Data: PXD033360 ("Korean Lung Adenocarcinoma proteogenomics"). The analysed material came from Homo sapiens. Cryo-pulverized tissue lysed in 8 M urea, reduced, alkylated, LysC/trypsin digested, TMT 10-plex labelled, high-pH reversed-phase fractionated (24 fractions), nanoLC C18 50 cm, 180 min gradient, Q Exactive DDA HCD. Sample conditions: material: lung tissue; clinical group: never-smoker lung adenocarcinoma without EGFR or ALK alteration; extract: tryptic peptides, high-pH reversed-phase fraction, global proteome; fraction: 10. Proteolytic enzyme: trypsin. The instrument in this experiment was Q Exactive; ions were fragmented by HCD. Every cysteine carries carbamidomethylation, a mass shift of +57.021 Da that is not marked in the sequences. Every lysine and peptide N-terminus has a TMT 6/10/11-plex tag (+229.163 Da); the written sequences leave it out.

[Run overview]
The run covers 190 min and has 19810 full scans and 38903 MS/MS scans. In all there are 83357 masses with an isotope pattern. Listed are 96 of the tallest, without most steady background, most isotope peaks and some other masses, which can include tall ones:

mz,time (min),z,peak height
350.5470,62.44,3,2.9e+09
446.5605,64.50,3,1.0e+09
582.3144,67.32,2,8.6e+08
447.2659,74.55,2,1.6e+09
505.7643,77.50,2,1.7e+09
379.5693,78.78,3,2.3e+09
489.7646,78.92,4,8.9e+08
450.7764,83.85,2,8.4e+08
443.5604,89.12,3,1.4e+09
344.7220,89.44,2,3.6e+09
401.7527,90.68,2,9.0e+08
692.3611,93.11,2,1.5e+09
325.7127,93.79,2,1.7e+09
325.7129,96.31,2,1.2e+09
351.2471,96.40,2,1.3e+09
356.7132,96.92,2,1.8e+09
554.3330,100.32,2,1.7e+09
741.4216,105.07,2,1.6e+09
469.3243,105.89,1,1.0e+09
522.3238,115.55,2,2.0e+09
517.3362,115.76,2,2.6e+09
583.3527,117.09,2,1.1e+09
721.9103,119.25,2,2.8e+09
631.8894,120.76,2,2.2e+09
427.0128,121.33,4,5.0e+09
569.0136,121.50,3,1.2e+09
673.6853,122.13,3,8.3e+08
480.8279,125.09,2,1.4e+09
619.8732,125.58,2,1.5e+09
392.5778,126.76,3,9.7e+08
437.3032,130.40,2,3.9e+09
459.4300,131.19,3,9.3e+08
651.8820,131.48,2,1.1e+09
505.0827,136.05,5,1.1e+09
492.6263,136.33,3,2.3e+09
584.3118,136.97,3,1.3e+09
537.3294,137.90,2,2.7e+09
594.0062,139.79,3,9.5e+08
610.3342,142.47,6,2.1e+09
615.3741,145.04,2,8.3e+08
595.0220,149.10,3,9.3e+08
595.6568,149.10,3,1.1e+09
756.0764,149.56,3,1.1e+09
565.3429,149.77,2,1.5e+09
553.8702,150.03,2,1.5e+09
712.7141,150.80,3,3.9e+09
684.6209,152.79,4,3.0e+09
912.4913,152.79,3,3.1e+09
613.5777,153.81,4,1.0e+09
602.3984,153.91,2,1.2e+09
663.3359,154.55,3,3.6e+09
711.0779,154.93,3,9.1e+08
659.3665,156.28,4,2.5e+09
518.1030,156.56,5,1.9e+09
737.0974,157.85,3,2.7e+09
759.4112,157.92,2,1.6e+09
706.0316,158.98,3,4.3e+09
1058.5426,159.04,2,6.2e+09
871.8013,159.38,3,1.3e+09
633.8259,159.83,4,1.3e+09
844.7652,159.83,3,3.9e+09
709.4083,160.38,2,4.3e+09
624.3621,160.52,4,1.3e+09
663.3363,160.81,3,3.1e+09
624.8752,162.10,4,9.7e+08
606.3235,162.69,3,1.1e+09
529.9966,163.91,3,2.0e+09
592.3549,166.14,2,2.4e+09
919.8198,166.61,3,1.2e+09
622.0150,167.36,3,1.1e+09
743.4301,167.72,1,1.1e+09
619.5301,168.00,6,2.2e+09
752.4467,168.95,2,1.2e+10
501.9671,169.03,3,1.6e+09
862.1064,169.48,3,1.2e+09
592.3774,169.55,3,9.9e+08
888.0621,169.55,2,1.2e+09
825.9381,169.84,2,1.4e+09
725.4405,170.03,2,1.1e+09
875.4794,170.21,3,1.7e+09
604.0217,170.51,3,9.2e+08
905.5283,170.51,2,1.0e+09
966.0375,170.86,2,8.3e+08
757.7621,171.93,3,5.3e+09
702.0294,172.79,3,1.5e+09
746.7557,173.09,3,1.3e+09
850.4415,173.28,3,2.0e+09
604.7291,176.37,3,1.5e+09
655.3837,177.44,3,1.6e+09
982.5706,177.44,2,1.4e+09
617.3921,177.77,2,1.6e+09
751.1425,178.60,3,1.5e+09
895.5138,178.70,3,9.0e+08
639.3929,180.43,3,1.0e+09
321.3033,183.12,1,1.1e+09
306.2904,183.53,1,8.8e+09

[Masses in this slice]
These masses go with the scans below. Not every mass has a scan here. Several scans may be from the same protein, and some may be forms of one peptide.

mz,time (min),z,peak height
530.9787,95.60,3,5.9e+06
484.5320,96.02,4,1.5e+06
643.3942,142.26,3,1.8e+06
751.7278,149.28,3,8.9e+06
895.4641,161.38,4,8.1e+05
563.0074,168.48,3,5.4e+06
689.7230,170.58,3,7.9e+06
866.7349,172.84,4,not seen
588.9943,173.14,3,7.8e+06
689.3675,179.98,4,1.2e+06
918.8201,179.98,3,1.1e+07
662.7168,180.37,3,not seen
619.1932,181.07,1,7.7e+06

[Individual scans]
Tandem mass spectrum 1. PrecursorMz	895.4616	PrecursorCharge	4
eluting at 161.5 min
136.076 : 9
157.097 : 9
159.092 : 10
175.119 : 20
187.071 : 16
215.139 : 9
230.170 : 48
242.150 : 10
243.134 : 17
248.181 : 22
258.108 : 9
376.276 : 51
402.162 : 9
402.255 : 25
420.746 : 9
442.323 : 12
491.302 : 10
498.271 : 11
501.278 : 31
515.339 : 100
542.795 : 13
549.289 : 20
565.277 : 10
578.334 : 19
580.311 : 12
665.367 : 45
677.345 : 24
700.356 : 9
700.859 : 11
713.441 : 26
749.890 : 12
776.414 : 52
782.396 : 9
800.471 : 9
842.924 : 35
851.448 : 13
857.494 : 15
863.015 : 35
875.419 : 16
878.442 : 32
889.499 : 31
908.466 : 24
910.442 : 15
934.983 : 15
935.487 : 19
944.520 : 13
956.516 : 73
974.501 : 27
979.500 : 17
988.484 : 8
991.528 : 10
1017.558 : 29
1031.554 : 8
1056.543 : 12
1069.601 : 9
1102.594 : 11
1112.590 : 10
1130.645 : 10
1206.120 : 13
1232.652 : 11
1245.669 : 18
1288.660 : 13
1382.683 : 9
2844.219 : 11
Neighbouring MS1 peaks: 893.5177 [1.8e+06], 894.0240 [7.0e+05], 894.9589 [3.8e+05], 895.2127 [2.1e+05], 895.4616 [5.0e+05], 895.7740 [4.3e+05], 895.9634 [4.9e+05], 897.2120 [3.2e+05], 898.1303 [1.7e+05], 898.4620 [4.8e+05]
Peptide call: TALPTSGSSAGELELLAGEVPARSPGAFDM(+15.99)SGVR selected as M+3 (45%) or TALPTSGSSAGELELLAGEVPARSP(+15.99)GAFDMSGVR selected as M+3 (40%)
The peaks do not settle the modification site.
From: Epsin-1 (EPN1, Q9Y6I3)
Labelled peaks (first sequence):
175.119 → y_1
565.277 → y_5
910.442 → y_18++
402.255 → b_2
515.339 → b_3
713.441 → b_5
800.471 → b_6
857.494 → b_7
944.520 → b_8
1031.554 → b_9
1102.594 → b_10
1288.660 → b_12
501.278 → y_5-CH4SO
988.484 → y_10-CH4SO
878.442 → y_18-CH4SO++
242.150 → internal-LAG
258.108 → internal-AGE
230.170 → whole tag

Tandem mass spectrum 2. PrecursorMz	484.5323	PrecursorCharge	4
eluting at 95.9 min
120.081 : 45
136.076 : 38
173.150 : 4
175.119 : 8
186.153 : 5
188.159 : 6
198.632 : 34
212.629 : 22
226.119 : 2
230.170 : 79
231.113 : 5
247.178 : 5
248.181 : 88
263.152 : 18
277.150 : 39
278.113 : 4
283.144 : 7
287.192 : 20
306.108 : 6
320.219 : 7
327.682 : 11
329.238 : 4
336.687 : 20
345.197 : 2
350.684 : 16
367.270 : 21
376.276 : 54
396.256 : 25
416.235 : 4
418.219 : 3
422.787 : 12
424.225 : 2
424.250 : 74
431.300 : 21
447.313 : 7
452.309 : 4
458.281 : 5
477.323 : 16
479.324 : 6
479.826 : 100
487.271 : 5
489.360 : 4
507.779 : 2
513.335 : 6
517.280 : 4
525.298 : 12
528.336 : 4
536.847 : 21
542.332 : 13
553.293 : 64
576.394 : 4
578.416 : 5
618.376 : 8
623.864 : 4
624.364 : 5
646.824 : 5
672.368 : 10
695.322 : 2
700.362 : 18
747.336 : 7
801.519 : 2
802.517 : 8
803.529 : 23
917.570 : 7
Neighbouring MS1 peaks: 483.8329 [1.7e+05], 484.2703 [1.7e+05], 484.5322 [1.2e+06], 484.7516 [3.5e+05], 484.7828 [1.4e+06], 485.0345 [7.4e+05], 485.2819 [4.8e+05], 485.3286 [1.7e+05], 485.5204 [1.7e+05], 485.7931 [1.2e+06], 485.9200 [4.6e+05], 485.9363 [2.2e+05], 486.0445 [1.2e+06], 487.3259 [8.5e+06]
Peptide call: GHEFYNPQKK (99%)
From: mRNA export factor RAE1 (RAE1, P78406)
Labelled peaks:
376.276 → y_1
367.270 → y_2++
431.300 → y_3++
479.826 → y_4++
320.219 → y_4+++
536.847 → y_5++
618.376 → y_6++
287.192 → b_1
424.250 → b_2
212.629 → b_2++
553.293 → b_3
277.150 → b_3++
700.362 → b_4
350.684 → b_4++
422.787 → y_3-NH3++
528.336 → y_5-NH3++
396.256 → a_2
525.298 → a_3
672.368 → a_4
226.119 → internal-PQ
278.113 → internal-YN
120.081 → immonium F
136.076 → immonium Y
230.170 → whole tag

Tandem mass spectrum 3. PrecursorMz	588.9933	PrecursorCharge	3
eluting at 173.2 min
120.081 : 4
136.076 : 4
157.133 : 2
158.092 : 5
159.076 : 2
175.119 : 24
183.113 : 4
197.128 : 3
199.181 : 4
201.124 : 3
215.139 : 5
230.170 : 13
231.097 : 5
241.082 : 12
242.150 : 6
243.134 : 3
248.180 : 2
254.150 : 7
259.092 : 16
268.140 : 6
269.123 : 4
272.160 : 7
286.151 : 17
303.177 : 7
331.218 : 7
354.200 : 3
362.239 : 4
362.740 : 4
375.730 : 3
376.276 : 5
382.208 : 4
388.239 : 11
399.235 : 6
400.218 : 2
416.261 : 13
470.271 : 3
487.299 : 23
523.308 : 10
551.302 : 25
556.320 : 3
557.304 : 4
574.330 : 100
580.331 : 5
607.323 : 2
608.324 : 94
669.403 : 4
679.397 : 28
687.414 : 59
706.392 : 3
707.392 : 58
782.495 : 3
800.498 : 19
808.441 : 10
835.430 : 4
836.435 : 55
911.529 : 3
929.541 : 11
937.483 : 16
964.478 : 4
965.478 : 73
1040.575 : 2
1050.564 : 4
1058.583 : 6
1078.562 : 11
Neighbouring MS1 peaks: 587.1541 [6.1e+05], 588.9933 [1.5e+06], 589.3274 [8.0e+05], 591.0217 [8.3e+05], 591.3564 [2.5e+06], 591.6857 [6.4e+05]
Peptide call: TGYGVEELISALQR (99%)
From: Nitric oxide-associated protein 1 (NOA1, Q8NC60)
Labelled peaks:
175.119 → y_1
303.177 → y_2
416.261 → y_3
487.299 → y_4
574.330 → y_5
687.414 → y_6
800.498 → y_7
929.541 → y_8
1058.583 → y_9
331.218 → b_1
388.239 → b_2
551.302 → b_3
608.324 → b_4
707.392 → b_5
836.435 → b_6
965.478 → b_7
1078.562 → b_8
158.092 → y_1-NH3
286.151 → y_2-NH3
399.235 → y_3-NH3
470.271 → y_4-NH3
556.320 → y_5-H2O
557.304 → y_5-NH3
669.403 → y_6-H2O
782.495 → y_7-H2O
911.529 → y_8-H2O
1040.575 → y_9-H2O
523.308 → a_3
580.331 → a_4
679.397 → a_5
808.441 → a_6
937.483 → a_7
1050.564 → a_8
159.076 → internal-SA
183.113 → internal-IS-H2O
201.124 → internal-IS
215.139 → internal-EL-CO
231.097 → internal-EE-CO
241.082 → internal-EE-H2O
242.150 → internal-LQ
243.134 → internal-EL
254.150 → internal-ISA-H2O
259.092 → internal-EE
272.160 → internal-ISA
400.218 → internal-SALQ
136.076 → immonium Y
230.170 → whole tag

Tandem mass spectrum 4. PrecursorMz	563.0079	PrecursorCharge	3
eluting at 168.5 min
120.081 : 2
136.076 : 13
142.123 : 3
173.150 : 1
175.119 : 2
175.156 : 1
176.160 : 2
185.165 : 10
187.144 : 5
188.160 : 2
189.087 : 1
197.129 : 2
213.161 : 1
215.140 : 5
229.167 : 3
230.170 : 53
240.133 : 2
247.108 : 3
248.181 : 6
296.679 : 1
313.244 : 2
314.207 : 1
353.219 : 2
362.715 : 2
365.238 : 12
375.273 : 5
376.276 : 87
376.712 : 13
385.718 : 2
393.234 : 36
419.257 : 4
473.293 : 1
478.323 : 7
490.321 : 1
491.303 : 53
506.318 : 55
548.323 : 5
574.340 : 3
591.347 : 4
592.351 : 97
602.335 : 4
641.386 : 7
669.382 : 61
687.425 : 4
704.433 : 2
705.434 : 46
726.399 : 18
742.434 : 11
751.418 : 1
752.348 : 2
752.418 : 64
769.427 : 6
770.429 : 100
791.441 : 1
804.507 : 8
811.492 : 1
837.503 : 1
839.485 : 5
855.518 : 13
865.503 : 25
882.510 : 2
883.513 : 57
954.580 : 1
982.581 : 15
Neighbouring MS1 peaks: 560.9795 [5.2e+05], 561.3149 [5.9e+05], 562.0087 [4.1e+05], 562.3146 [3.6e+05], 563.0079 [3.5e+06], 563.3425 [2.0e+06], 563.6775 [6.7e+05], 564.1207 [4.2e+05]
Peptide call: YLYTLVITDK (99%)
From: Large ribosomal subunit protein eL38 (RPL38, P63173)
Labelled peaks:
376.276 → y_1
491.303 → y_2
592.351 → y_3
296.679 → y_3++
705.434 → y_4
353.219 → y_4++
804.507 → y_5
591.347 → y_8++
393.234 → b_1
506.318 → b_2
669.382 → b_3
770.429 → b_4
883.513 → b_5
982.581 → b_6
473.293 → y_2-H2O
574.340 → y_3-H2O
687.425 → y_4-H2O
752.418 → b_4-H2O
865.503 → b_5-H2O
365.238 → a_1
478.323 → a_2
641.386 → a_3
742.434 → a_4
855.518 → a_5
954.580 → a_6
185.165 → internal-LV-CO
187.144 → internal-TL-CO
197.129 → internal-TL-H2O
213.161 → internal-LV
215.140 → internal-TL
314.207 → internal-TLV
136.076 → immonium Y
230.170 → whole tag

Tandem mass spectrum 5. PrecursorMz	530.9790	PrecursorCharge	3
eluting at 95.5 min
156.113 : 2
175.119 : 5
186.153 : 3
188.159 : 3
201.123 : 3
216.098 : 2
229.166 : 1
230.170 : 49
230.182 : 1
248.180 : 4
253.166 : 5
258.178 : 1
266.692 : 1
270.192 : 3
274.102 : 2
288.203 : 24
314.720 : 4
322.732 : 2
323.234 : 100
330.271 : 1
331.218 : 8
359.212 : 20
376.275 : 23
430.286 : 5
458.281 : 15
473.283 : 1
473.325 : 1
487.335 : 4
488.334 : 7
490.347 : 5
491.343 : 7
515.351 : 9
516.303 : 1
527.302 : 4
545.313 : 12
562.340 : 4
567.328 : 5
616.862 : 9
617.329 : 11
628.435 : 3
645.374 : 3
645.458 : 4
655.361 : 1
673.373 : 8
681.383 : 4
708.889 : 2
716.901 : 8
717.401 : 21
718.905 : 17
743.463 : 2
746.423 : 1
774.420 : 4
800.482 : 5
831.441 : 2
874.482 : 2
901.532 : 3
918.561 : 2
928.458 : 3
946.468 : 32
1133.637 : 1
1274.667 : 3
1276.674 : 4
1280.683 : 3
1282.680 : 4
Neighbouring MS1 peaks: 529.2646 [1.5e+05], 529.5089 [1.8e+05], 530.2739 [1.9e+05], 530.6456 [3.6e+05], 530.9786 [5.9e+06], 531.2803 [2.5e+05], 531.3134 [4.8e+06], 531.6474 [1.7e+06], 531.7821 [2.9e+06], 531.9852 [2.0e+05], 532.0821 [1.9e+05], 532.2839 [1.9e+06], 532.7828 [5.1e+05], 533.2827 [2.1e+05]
Peptide call: EVSQTGDLRK (99%)
From: Alpha-aminoadipic semialdehyde synthase, mitochondrial (AASS, Q9UDR5)
Labelled peaks:
376.275 → y_1
266.692 → y_2++
645.458 → y_3
323.234 → y_3++
918.561 → y_6
1133.637 → y_8
567.328 → y_8++
616.862 → y_9++
359.212 → b_1
458.281 → b_2
545.313 → b_3
673.373 → b_4
774.420 → b_5
831.441 → b_6
946.468 → b_7
515.351 → y_2-NH3
258.178 → y_2-NH3++
628.435 → y_3-NH3
314.720 → y_3-NH3++
743.463 → y_4-NH3
800.482 → y_5-NH3
901.532 → y_6-NH3
527.302 → b_3-H2O
655.361 → b_4-H2O
928.458 → b_7-H2O
331.218 → a_1
430.286 → a_2
645.374 → a_4
746.423 → a_5
216.098 → internal-SQ
270.192 → internal-LR
274.102 → internal-TGD
230.170 → whole tag

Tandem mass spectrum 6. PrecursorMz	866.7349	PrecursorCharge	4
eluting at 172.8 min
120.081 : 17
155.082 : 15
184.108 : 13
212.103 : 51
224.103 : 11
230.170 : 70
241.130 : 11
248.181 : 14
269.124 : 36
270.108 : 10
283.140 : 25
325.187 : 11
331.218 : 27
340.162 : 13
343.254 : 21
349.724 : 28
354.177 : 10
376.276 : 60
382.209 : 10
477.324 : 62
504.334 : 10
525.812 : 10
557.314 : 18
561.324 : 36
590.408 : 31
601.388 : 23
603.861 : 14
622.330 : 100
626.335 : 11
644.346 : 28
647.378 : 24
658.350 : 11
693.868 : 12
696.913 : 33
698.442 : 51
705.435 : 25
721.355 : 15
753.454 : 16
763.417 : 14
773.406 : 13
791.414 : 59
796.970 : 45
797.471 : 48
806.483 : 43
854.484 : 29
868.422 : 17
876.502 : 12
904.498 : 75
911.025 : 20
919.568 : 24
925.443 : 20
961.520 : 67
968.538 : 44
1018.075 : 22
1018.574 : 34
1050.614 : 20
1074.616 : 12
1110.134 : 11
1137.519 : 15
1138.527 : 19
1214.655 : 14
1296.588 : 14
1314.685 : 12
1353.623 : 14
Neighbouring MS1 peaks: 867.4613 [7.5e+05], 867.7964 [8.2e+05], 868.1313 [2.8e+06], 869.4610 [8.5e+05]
Peptide call: TPESFLGPNAALVDLDSLVSRPGPTPPGAK selected as M+2 (99%)
From: Epsin-1 (EPN1, Q9Y6I3)
Labelled peaks:
376.276 → y_1
504.334 → y_3
601.388 → y_4
698.442 → y_5
349.724 → y_5++
1050.614 → y_9
525.812 → y_9++
603.861 → y_10++
647.378 → y_11++
696.913 → y_12++
753.454 → y_13++
796.970 → y_14++
854.484 → y_15++
911.025 → y_16++
968.538 → y_17++
1018.075 → y_18++
1074.616 → y_19++
1110.134 → y_20++
331.218 → b_1
557.314 → b_3
644.346 → b_4
791.414 → b_5
904.498 → b_6
961.520 → b_7
1314.685 → b_11
626.335 → b_4-H2O
773.406 → b_5-H2O
763.417 → a_5
876.502 → a_6
155.082 → internal-GP
184.108 → internal-PN-CO
212.103 → internal-PN
269.124 → internal-GPN
283.140 → internal-PNA
340.162 → internal-GPNA
354.177 → internal-PNAA
382.209 → internal-LGPN
120.081 → immonium F
230.170 → whole tag
797.471 → y_14++ isotope
1018.574 → y_18++ isotope

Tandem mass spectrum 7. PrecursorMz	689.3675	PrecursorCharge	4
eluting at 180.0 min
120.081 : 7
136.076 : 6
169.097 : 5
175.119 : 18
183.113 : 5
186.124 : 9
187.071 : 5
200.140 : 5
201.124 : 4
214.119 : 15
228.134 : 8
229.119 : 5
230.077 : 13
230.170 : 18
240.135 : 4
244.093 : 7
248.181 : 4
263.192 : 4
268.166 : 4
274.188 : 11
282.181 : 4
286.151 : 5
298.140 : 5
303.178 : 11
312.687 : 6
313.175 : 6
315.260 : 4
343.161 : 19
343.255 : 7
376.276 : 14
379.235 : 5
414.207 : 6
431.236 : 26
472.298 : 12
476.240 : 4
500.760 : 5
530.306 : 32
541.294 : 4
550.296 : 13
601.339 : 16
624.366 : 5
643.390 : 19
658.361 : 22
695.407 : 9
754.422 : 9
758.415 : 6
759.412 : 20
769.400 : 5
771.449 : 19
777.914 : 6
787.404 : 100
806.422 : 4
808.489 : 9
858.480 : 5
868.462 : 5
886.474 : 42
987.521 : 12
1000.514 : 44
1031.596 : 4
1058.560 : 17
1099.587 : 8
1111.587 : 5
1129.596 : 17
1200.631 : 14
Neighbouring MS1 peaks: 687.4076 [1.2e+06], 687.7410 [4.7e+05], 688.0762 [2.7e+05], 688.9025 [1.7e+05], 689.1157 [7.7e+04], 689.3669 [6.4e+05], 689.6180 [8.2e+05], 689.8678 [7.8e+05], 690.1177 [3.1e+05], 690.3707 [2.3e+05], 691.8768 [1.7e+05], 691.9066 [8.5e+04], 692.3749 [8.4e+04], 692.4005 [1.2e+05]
Peptide call: LEEGEVNVLDNLAAATDQLVQQR (99%)
From: E3 ubiquitin-protein ligase TRIM22 (TRIM22, Q8IYM9)
Labelled peaks:
175.119 → y_1
303.178 → y_2
431.236 → y_3
530.306 → y_4
643.390 → y_5
771.449 → y_6
987.521 → y_8
1058.560 → y_9
1129.596 → y_10
1200.631 → y_11
343.255 → b_1
472.298 → b_2
601.339 → b_3
658.361 → b_4
787.404 → b_5
886.474 → b_6
1000.514 → b_7
1099.587 → b_8
286.151 → y_2-NH3
414.207 → y_3-NH3
754.422 → y_6-NH3
1111.587 → y_10-H2O
769.400 → b_5-H2O
868.462 → b_6-H2O
315.260 → a_1
759.412 → a_5
858.480 → a_6
186.124 → internal-VN-CO
187.071 → internal-EG
200.140 → internal-NL-CO
201.124 → internal-EV-CO
214.119 → internal-VN
228.134 → internal-NL
229.119 → internal-EV
230.077 → internal-DN
244.093 → internal-DQ
343.161 → internal-EVN
230.170 → whole tag

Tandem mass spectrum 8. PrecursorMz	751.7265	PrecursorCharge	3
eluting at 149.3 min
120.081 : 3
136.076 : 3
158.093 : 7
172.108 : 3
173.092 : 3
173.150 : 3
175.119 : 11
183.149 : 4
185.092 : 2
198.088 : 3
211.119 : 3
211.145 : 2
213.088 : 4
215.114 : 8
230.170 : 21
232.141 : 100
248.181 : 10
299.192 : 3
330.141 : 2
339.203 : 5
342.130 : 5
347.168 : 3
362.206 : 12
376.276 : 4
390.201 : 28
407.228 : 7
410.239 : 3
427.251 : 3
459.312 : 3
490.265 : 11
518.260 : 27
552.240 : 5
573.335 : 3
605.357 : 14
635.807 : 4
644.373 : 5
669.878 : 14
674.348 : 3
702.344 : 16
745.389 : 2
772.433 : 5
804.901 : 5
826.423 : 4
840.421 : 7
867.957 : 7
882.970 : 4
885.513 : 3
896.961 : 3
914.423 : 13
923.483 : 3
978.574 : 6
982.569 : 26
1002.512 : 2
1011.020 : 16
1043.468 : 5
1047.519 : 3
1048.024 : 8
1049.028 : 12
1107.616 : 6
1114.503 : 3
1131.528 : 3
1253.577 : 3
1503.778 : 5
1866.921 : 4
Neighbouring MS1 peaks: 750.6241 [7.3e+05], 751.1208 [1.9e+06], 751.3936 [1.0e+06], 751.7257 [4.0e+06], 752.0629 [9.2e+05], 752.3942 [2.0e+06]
Peptide call: CQPSPDEARPLQALLDGR selected as M+1 (99%)
From: Insulin-like growth factor-binding protein 3 (IGFBP3, P17936)
Labelled peaks:
175.119 → y_1
232.141 → y_2
347.168 → y_3
573.335 → y_5
644.373 → y_6
772.433 → y_7
885.513 → y_8
982.569 → y_9
605.357 → y_11++
669.878 → y_12++
867.957 → y_16++
390.201 → b_1
518.260 → b_2
702.344 → b_4
914.423 → b_6
1043.468 → b_7
1114.503 → b_8
635.807 → b_9++
804.901 → b_12++
840.421 → b_13++
896.961 → b_14++
1011.020 → b_16++
158.093 → y_1-NH3
215.114 → y_2-NH3
330.141 → y_3-NH3
923.483 → y_17-NH3++
1253.577 → b_9-NH3
1002.512 → b_16-NH3++
362.206 → a_1
490.265 → a_2
674.348 → a_4
745.389 → precursor-H2O+++
183.149 → internal-PL-CO
185.092 → internal-PS
211.145 → internal-PL
213.088 → internal-PD
339.203 → internal-PLQ
342.130 → internal-PDE
410.239 → internal-PLQA
230.170 → whole tag

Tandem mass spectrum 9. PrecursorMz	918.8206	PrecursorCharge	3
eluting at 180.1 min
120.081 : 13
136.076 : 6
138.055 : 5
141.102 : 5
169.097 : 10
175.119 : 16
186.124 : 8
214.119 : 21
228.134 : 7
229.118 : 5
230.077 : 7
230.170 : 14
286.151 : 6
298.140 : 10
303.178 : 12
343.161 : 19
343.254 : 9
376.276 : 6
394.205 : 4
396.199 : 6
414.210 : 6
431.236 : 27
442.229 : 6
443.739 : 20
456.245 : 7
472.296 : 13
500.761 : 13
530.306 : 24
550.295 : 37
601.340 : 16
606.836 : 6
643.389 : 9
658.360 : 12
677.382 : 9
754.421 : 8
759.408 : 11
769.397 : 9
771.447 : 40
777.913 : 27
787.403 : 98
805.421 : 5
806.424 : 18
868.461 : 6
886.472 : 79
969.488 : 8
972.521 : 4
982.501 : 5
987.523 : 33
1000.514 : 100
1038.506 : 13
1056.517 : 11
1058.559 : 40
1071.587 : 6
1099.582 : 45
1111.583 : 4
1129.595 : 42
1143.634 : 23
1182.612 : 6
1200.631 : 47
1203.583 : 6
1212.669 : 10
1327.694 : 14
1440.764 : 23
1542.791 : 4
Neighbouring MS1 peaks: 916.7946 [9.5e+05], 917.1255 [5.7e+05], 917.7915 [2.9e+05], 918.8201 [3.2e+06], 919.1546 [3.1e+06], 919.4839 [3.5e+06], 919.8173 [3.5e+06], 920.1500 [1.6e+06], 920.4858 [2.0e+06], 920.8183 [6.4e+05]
Same neutral mass as scan 7, in a different charge state and at about the same time. Recurring here: that scan's y_3, y_4, y_5, y_6, y_8, y_9, y_10 and y_11.
Peptide call: LEEGEVNVLDNLAAATDQLVQQR (99%)
From: E3 ubiquitin-protein ligase TRIM22 (TRIM22, Q8IYM9)
Labelled peaks:
175.119 → y_1
303.178 → y_2
431.236 → y_3
530.306 → y_4
643.389 → y_5
771.447 → y_6
443.739 → y_7++
987.523 → y_8
1058.559 → y_9
1129.595 → y_10
1200.631 → y_11
1542.791 → y_14
343.254 → b_1
472.296 → b_2
601.340 → b_3
658.360 → b_4
787.403 → b_5
886.472 → b_6
1000.514 → b_7
1099.582 → b_8
1212.669 → b_9
1327.694 → b_10
286.151 → y_2-NH3
414.210 → y_3-NH3
754.421 → y_6-NH3
1111.583 → y_10-H2O
1182.612 → y_11-H2O
769.397 → b_5-H2O
868.461 → b_6-H2O
982.501 → b_7-H2O
759.408 → a_5
972.521 → a_7
1071.587 → a_8
186.124 → internal-VN-CO
214.119 → internal-VN
228.134 → internal-NL
229.118 → internal-EV
230.077 → internal-DN
343.161 → internal-EVN
442.229 → internal-EVNV
456.245 → internal-LDNL
230.170 → whole tag

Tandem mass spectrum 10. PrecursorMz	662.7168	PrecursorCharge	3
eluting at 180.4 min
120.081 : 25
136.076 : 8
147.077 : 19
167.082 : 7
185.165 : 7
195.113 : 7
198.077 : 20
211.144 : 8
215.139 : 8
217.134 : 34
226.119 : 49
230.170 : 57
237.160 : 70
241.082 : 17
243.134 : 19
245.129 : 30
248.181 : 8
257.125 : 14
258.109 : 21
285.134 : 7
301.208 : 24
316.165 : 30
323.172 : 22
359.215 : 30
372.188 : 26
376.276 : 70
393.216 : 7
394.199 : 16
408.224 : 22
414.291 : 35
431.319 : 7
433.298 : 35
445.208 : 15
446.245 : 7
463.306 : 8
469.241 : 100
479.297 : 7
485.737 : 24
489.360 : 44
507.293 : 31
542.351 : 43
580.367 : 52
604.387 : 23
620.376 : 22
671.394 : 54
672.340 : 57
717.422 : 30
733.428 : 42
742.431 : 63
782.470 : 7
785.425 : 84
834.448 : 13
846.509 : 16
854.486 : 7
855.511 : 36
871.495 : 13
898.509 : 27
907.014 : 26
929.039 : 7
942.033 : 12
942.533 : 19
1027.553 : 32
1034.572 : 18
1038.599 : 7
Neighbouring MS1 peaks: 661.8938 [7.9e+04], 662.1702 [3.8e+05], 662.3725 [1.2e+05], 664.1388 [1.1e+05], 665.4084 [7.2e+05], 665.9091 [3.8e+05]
Peptide call: ESPELLELIEDLK (99%)
From: Something about silencing protein 10 (UTP3, Q9NQZ2)
Labelled peaks:
376.276 → y_1
489.360 → y_2
604.387 → y_3
733.428 → y_4
846.509 → y_5
359.215 → b_1
446.245 → b_2
672.340 → b_4
785.425 → b_5
898.509 → b_6
1027.553 → b_7
230.170 → whole tag

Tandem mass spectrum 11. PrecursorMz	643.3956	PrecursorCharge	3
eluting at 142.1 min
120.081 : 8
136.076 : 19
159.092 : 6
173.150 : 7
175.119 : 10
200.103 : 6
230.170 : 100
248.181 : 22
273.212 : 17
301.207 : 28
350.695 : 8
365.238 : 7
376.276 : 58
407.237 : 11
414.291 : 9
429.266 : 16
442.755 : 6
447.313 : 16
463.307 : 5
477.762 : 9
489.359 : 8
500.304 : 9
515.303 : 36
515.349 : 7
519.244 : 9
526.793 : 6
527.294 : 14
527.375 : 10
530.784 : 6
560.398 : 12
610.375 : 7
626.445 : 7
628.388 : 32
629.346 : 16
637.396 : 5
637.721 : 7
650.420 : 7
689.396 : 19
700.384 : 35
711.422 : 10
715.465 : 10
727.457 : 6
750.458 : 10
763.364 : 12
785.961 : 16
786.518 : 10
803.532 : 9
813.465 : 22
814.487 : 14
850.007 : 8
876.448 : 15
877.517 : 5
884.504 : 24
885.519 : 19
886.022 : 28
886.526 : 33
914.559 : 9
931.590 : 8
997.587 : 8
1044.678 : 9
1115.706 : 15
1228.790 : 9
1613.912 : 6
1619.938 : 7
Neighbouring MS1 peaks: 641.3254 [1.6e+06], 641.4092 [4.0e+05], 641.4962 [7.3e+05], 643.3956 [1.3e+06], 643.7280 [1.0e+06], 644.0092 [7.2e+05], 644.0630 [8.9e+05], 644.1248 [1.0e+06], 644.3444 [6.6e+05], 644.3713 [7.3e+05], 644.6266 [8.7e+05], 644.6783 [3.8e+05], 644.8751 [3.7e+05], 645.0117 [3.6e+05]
Peptide call: AQAEALALQASLRK (99%)
From: Transforming acidic coiled-coil-containing protein 3 (TACC3, Q9Y6A5)
Labelled peaks:
376.276 → y_1
803.532 → y_5
931.590 → y_6
1044.678 → y_7
1115.706 → y_8
1228.790 → y_9
650.420 → y_10++
750.458 → y_12++
814.487 → y_13++
301.207 → b_1
429.266 → b_2
500.304 → b_3
629.346 → b_4
700.384 → b_5
813.465 → b_6
884.504 → b_7
997.587 → b_8
515.349 → y_2-NH3
715.465 → y_4-NH3
914.559 → y_6-NH3
273.212 → a_1
637.396 → precursor-H2O+++
637.721 → precursor-NH3+++
230.170 → whole tag

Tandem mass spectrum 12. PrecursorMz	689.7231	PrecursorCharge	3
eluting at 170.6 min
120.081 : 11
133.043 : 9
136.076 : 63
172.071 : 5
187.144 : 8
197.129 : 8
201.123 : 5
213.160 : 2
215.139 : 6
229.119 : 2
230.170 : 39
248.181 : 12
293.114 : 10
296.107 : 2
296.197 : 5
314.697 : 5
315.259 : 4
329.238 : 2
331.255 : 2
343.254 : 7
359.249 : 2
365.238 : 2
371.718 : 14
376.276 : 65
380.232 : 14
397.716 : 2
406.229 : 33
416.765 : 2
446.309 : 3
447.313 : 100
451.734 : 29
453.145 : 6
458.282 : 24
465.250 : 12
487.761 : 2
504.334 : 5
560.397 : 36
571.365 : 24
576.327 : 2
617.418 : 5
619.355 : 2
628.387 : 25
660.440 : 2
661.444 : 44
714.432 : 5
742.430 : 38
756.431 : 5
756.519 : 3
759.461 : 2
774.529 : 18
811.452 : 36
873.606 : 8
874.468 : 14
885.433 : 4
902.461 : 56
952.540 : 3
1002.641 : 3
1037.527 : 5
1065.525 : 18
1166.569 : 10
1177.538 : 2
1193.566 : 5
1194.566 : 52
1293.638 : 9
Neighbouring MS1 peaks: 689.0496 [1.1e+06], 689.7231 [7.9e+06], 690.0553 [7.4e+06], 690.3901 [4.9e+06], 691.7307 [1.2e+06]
Peptide call: LDLGNCYEVLTLAK (99%)
From: Kelch domain-containing protein 7A (KLHDC7A, Q5VTJ3)
Labelled peaks:
376.276 → y_1
447.313 → y_2
560.397 → y_3
661.444 → y_4
774.529 → y_5
873.606 → y_6
1002.641 → y_7
343.254 → b_1
458.282 → b_2
571.365 → b_3
628.387 → b_4
742.430 → b_5
902.461 → b_6
1065.525 → b_7
1194.566 → b_8
1293.638 → b_9
359.249 → y_1-NH3
756.519 → y_5-H2O
885.433 → b_6-NH3
1177.538 → b_8-NH3
315.259 → a_1
714.432 → a_5
874.468 → a_6
1037.527 → a_7
1166.569 → a_8
172.071 → internal-GN
187.144 → internal-LT-CO
197.129 → internal-LT-H2O
201.123 → internal-DL-CO
213.160 → internal-VL
215.139 → internal-LT
229.119 → internal-DL
293.114 → internal-YE
453.145 → internal-CYE
133.043 → immonium C(cam)
136.076 → immonium Y
230.170 → whole tag

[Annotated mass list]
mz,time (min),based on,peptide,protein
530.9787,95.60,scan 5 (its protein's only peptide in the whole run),EVSQTGDLRK,AASS (rests on one peptide)
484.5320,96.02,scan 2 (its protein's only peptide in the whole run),GHEFYNPQKK,RAE1 (rests on one peptide)
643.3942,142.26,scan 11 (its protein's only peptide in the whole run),AQAEALALQASLRK,TACC3 (rests on one peptide)
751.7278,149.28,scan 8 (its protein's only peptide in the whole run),CQPSPDEARPLQALLDGR selected as M+1,IGFBP3 (rests on one peptide)
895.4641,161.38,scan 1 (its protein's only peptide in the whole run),TALPTSGSSAGELELLAGEVPARSPGAFDM(+15.99)SGVR selected as M+3 (site uncertain),EPN1 (rests on one peptide)
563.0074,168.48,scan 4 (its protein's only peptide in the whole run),YLYTLVITDK,RPL38 (rests on one peptide)
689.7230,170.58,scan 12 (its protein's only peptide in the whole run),LDLGNCYEVLTLAK,KLHDC7A (rests on one peptide)
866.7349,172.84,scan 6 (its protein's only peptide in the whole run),TPESFLGPNAALVDLDSLVSRPGPTPPGAK selected as M+2,EPN1 (rests on one peptide)
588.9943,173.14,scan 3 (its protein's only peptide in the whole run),TGYGVEELISALQR,NOA1 (rests on one peptide)
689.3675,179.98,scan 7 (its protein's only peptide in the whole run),LEEGEVNVLDNLAAATDQLVQQR,TRIM22 (rests on one peptide)
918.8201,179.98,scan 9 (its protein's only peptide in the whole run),LEEGEVNVLDNLAAATDQLVQQR,TRIM22 (rests on one peptide)
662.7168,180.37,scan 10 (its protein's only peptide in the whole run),ESPELLELIEDLK,UTP3 (rests on one peptide)
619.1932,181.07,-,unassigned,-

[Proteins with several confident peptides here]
- Scans 1 and 6: 2 peptides of Epsin-1 (EPN1, Q9Y6I3). These scans cover residues 412-445 and 470-499 of its 576 residues.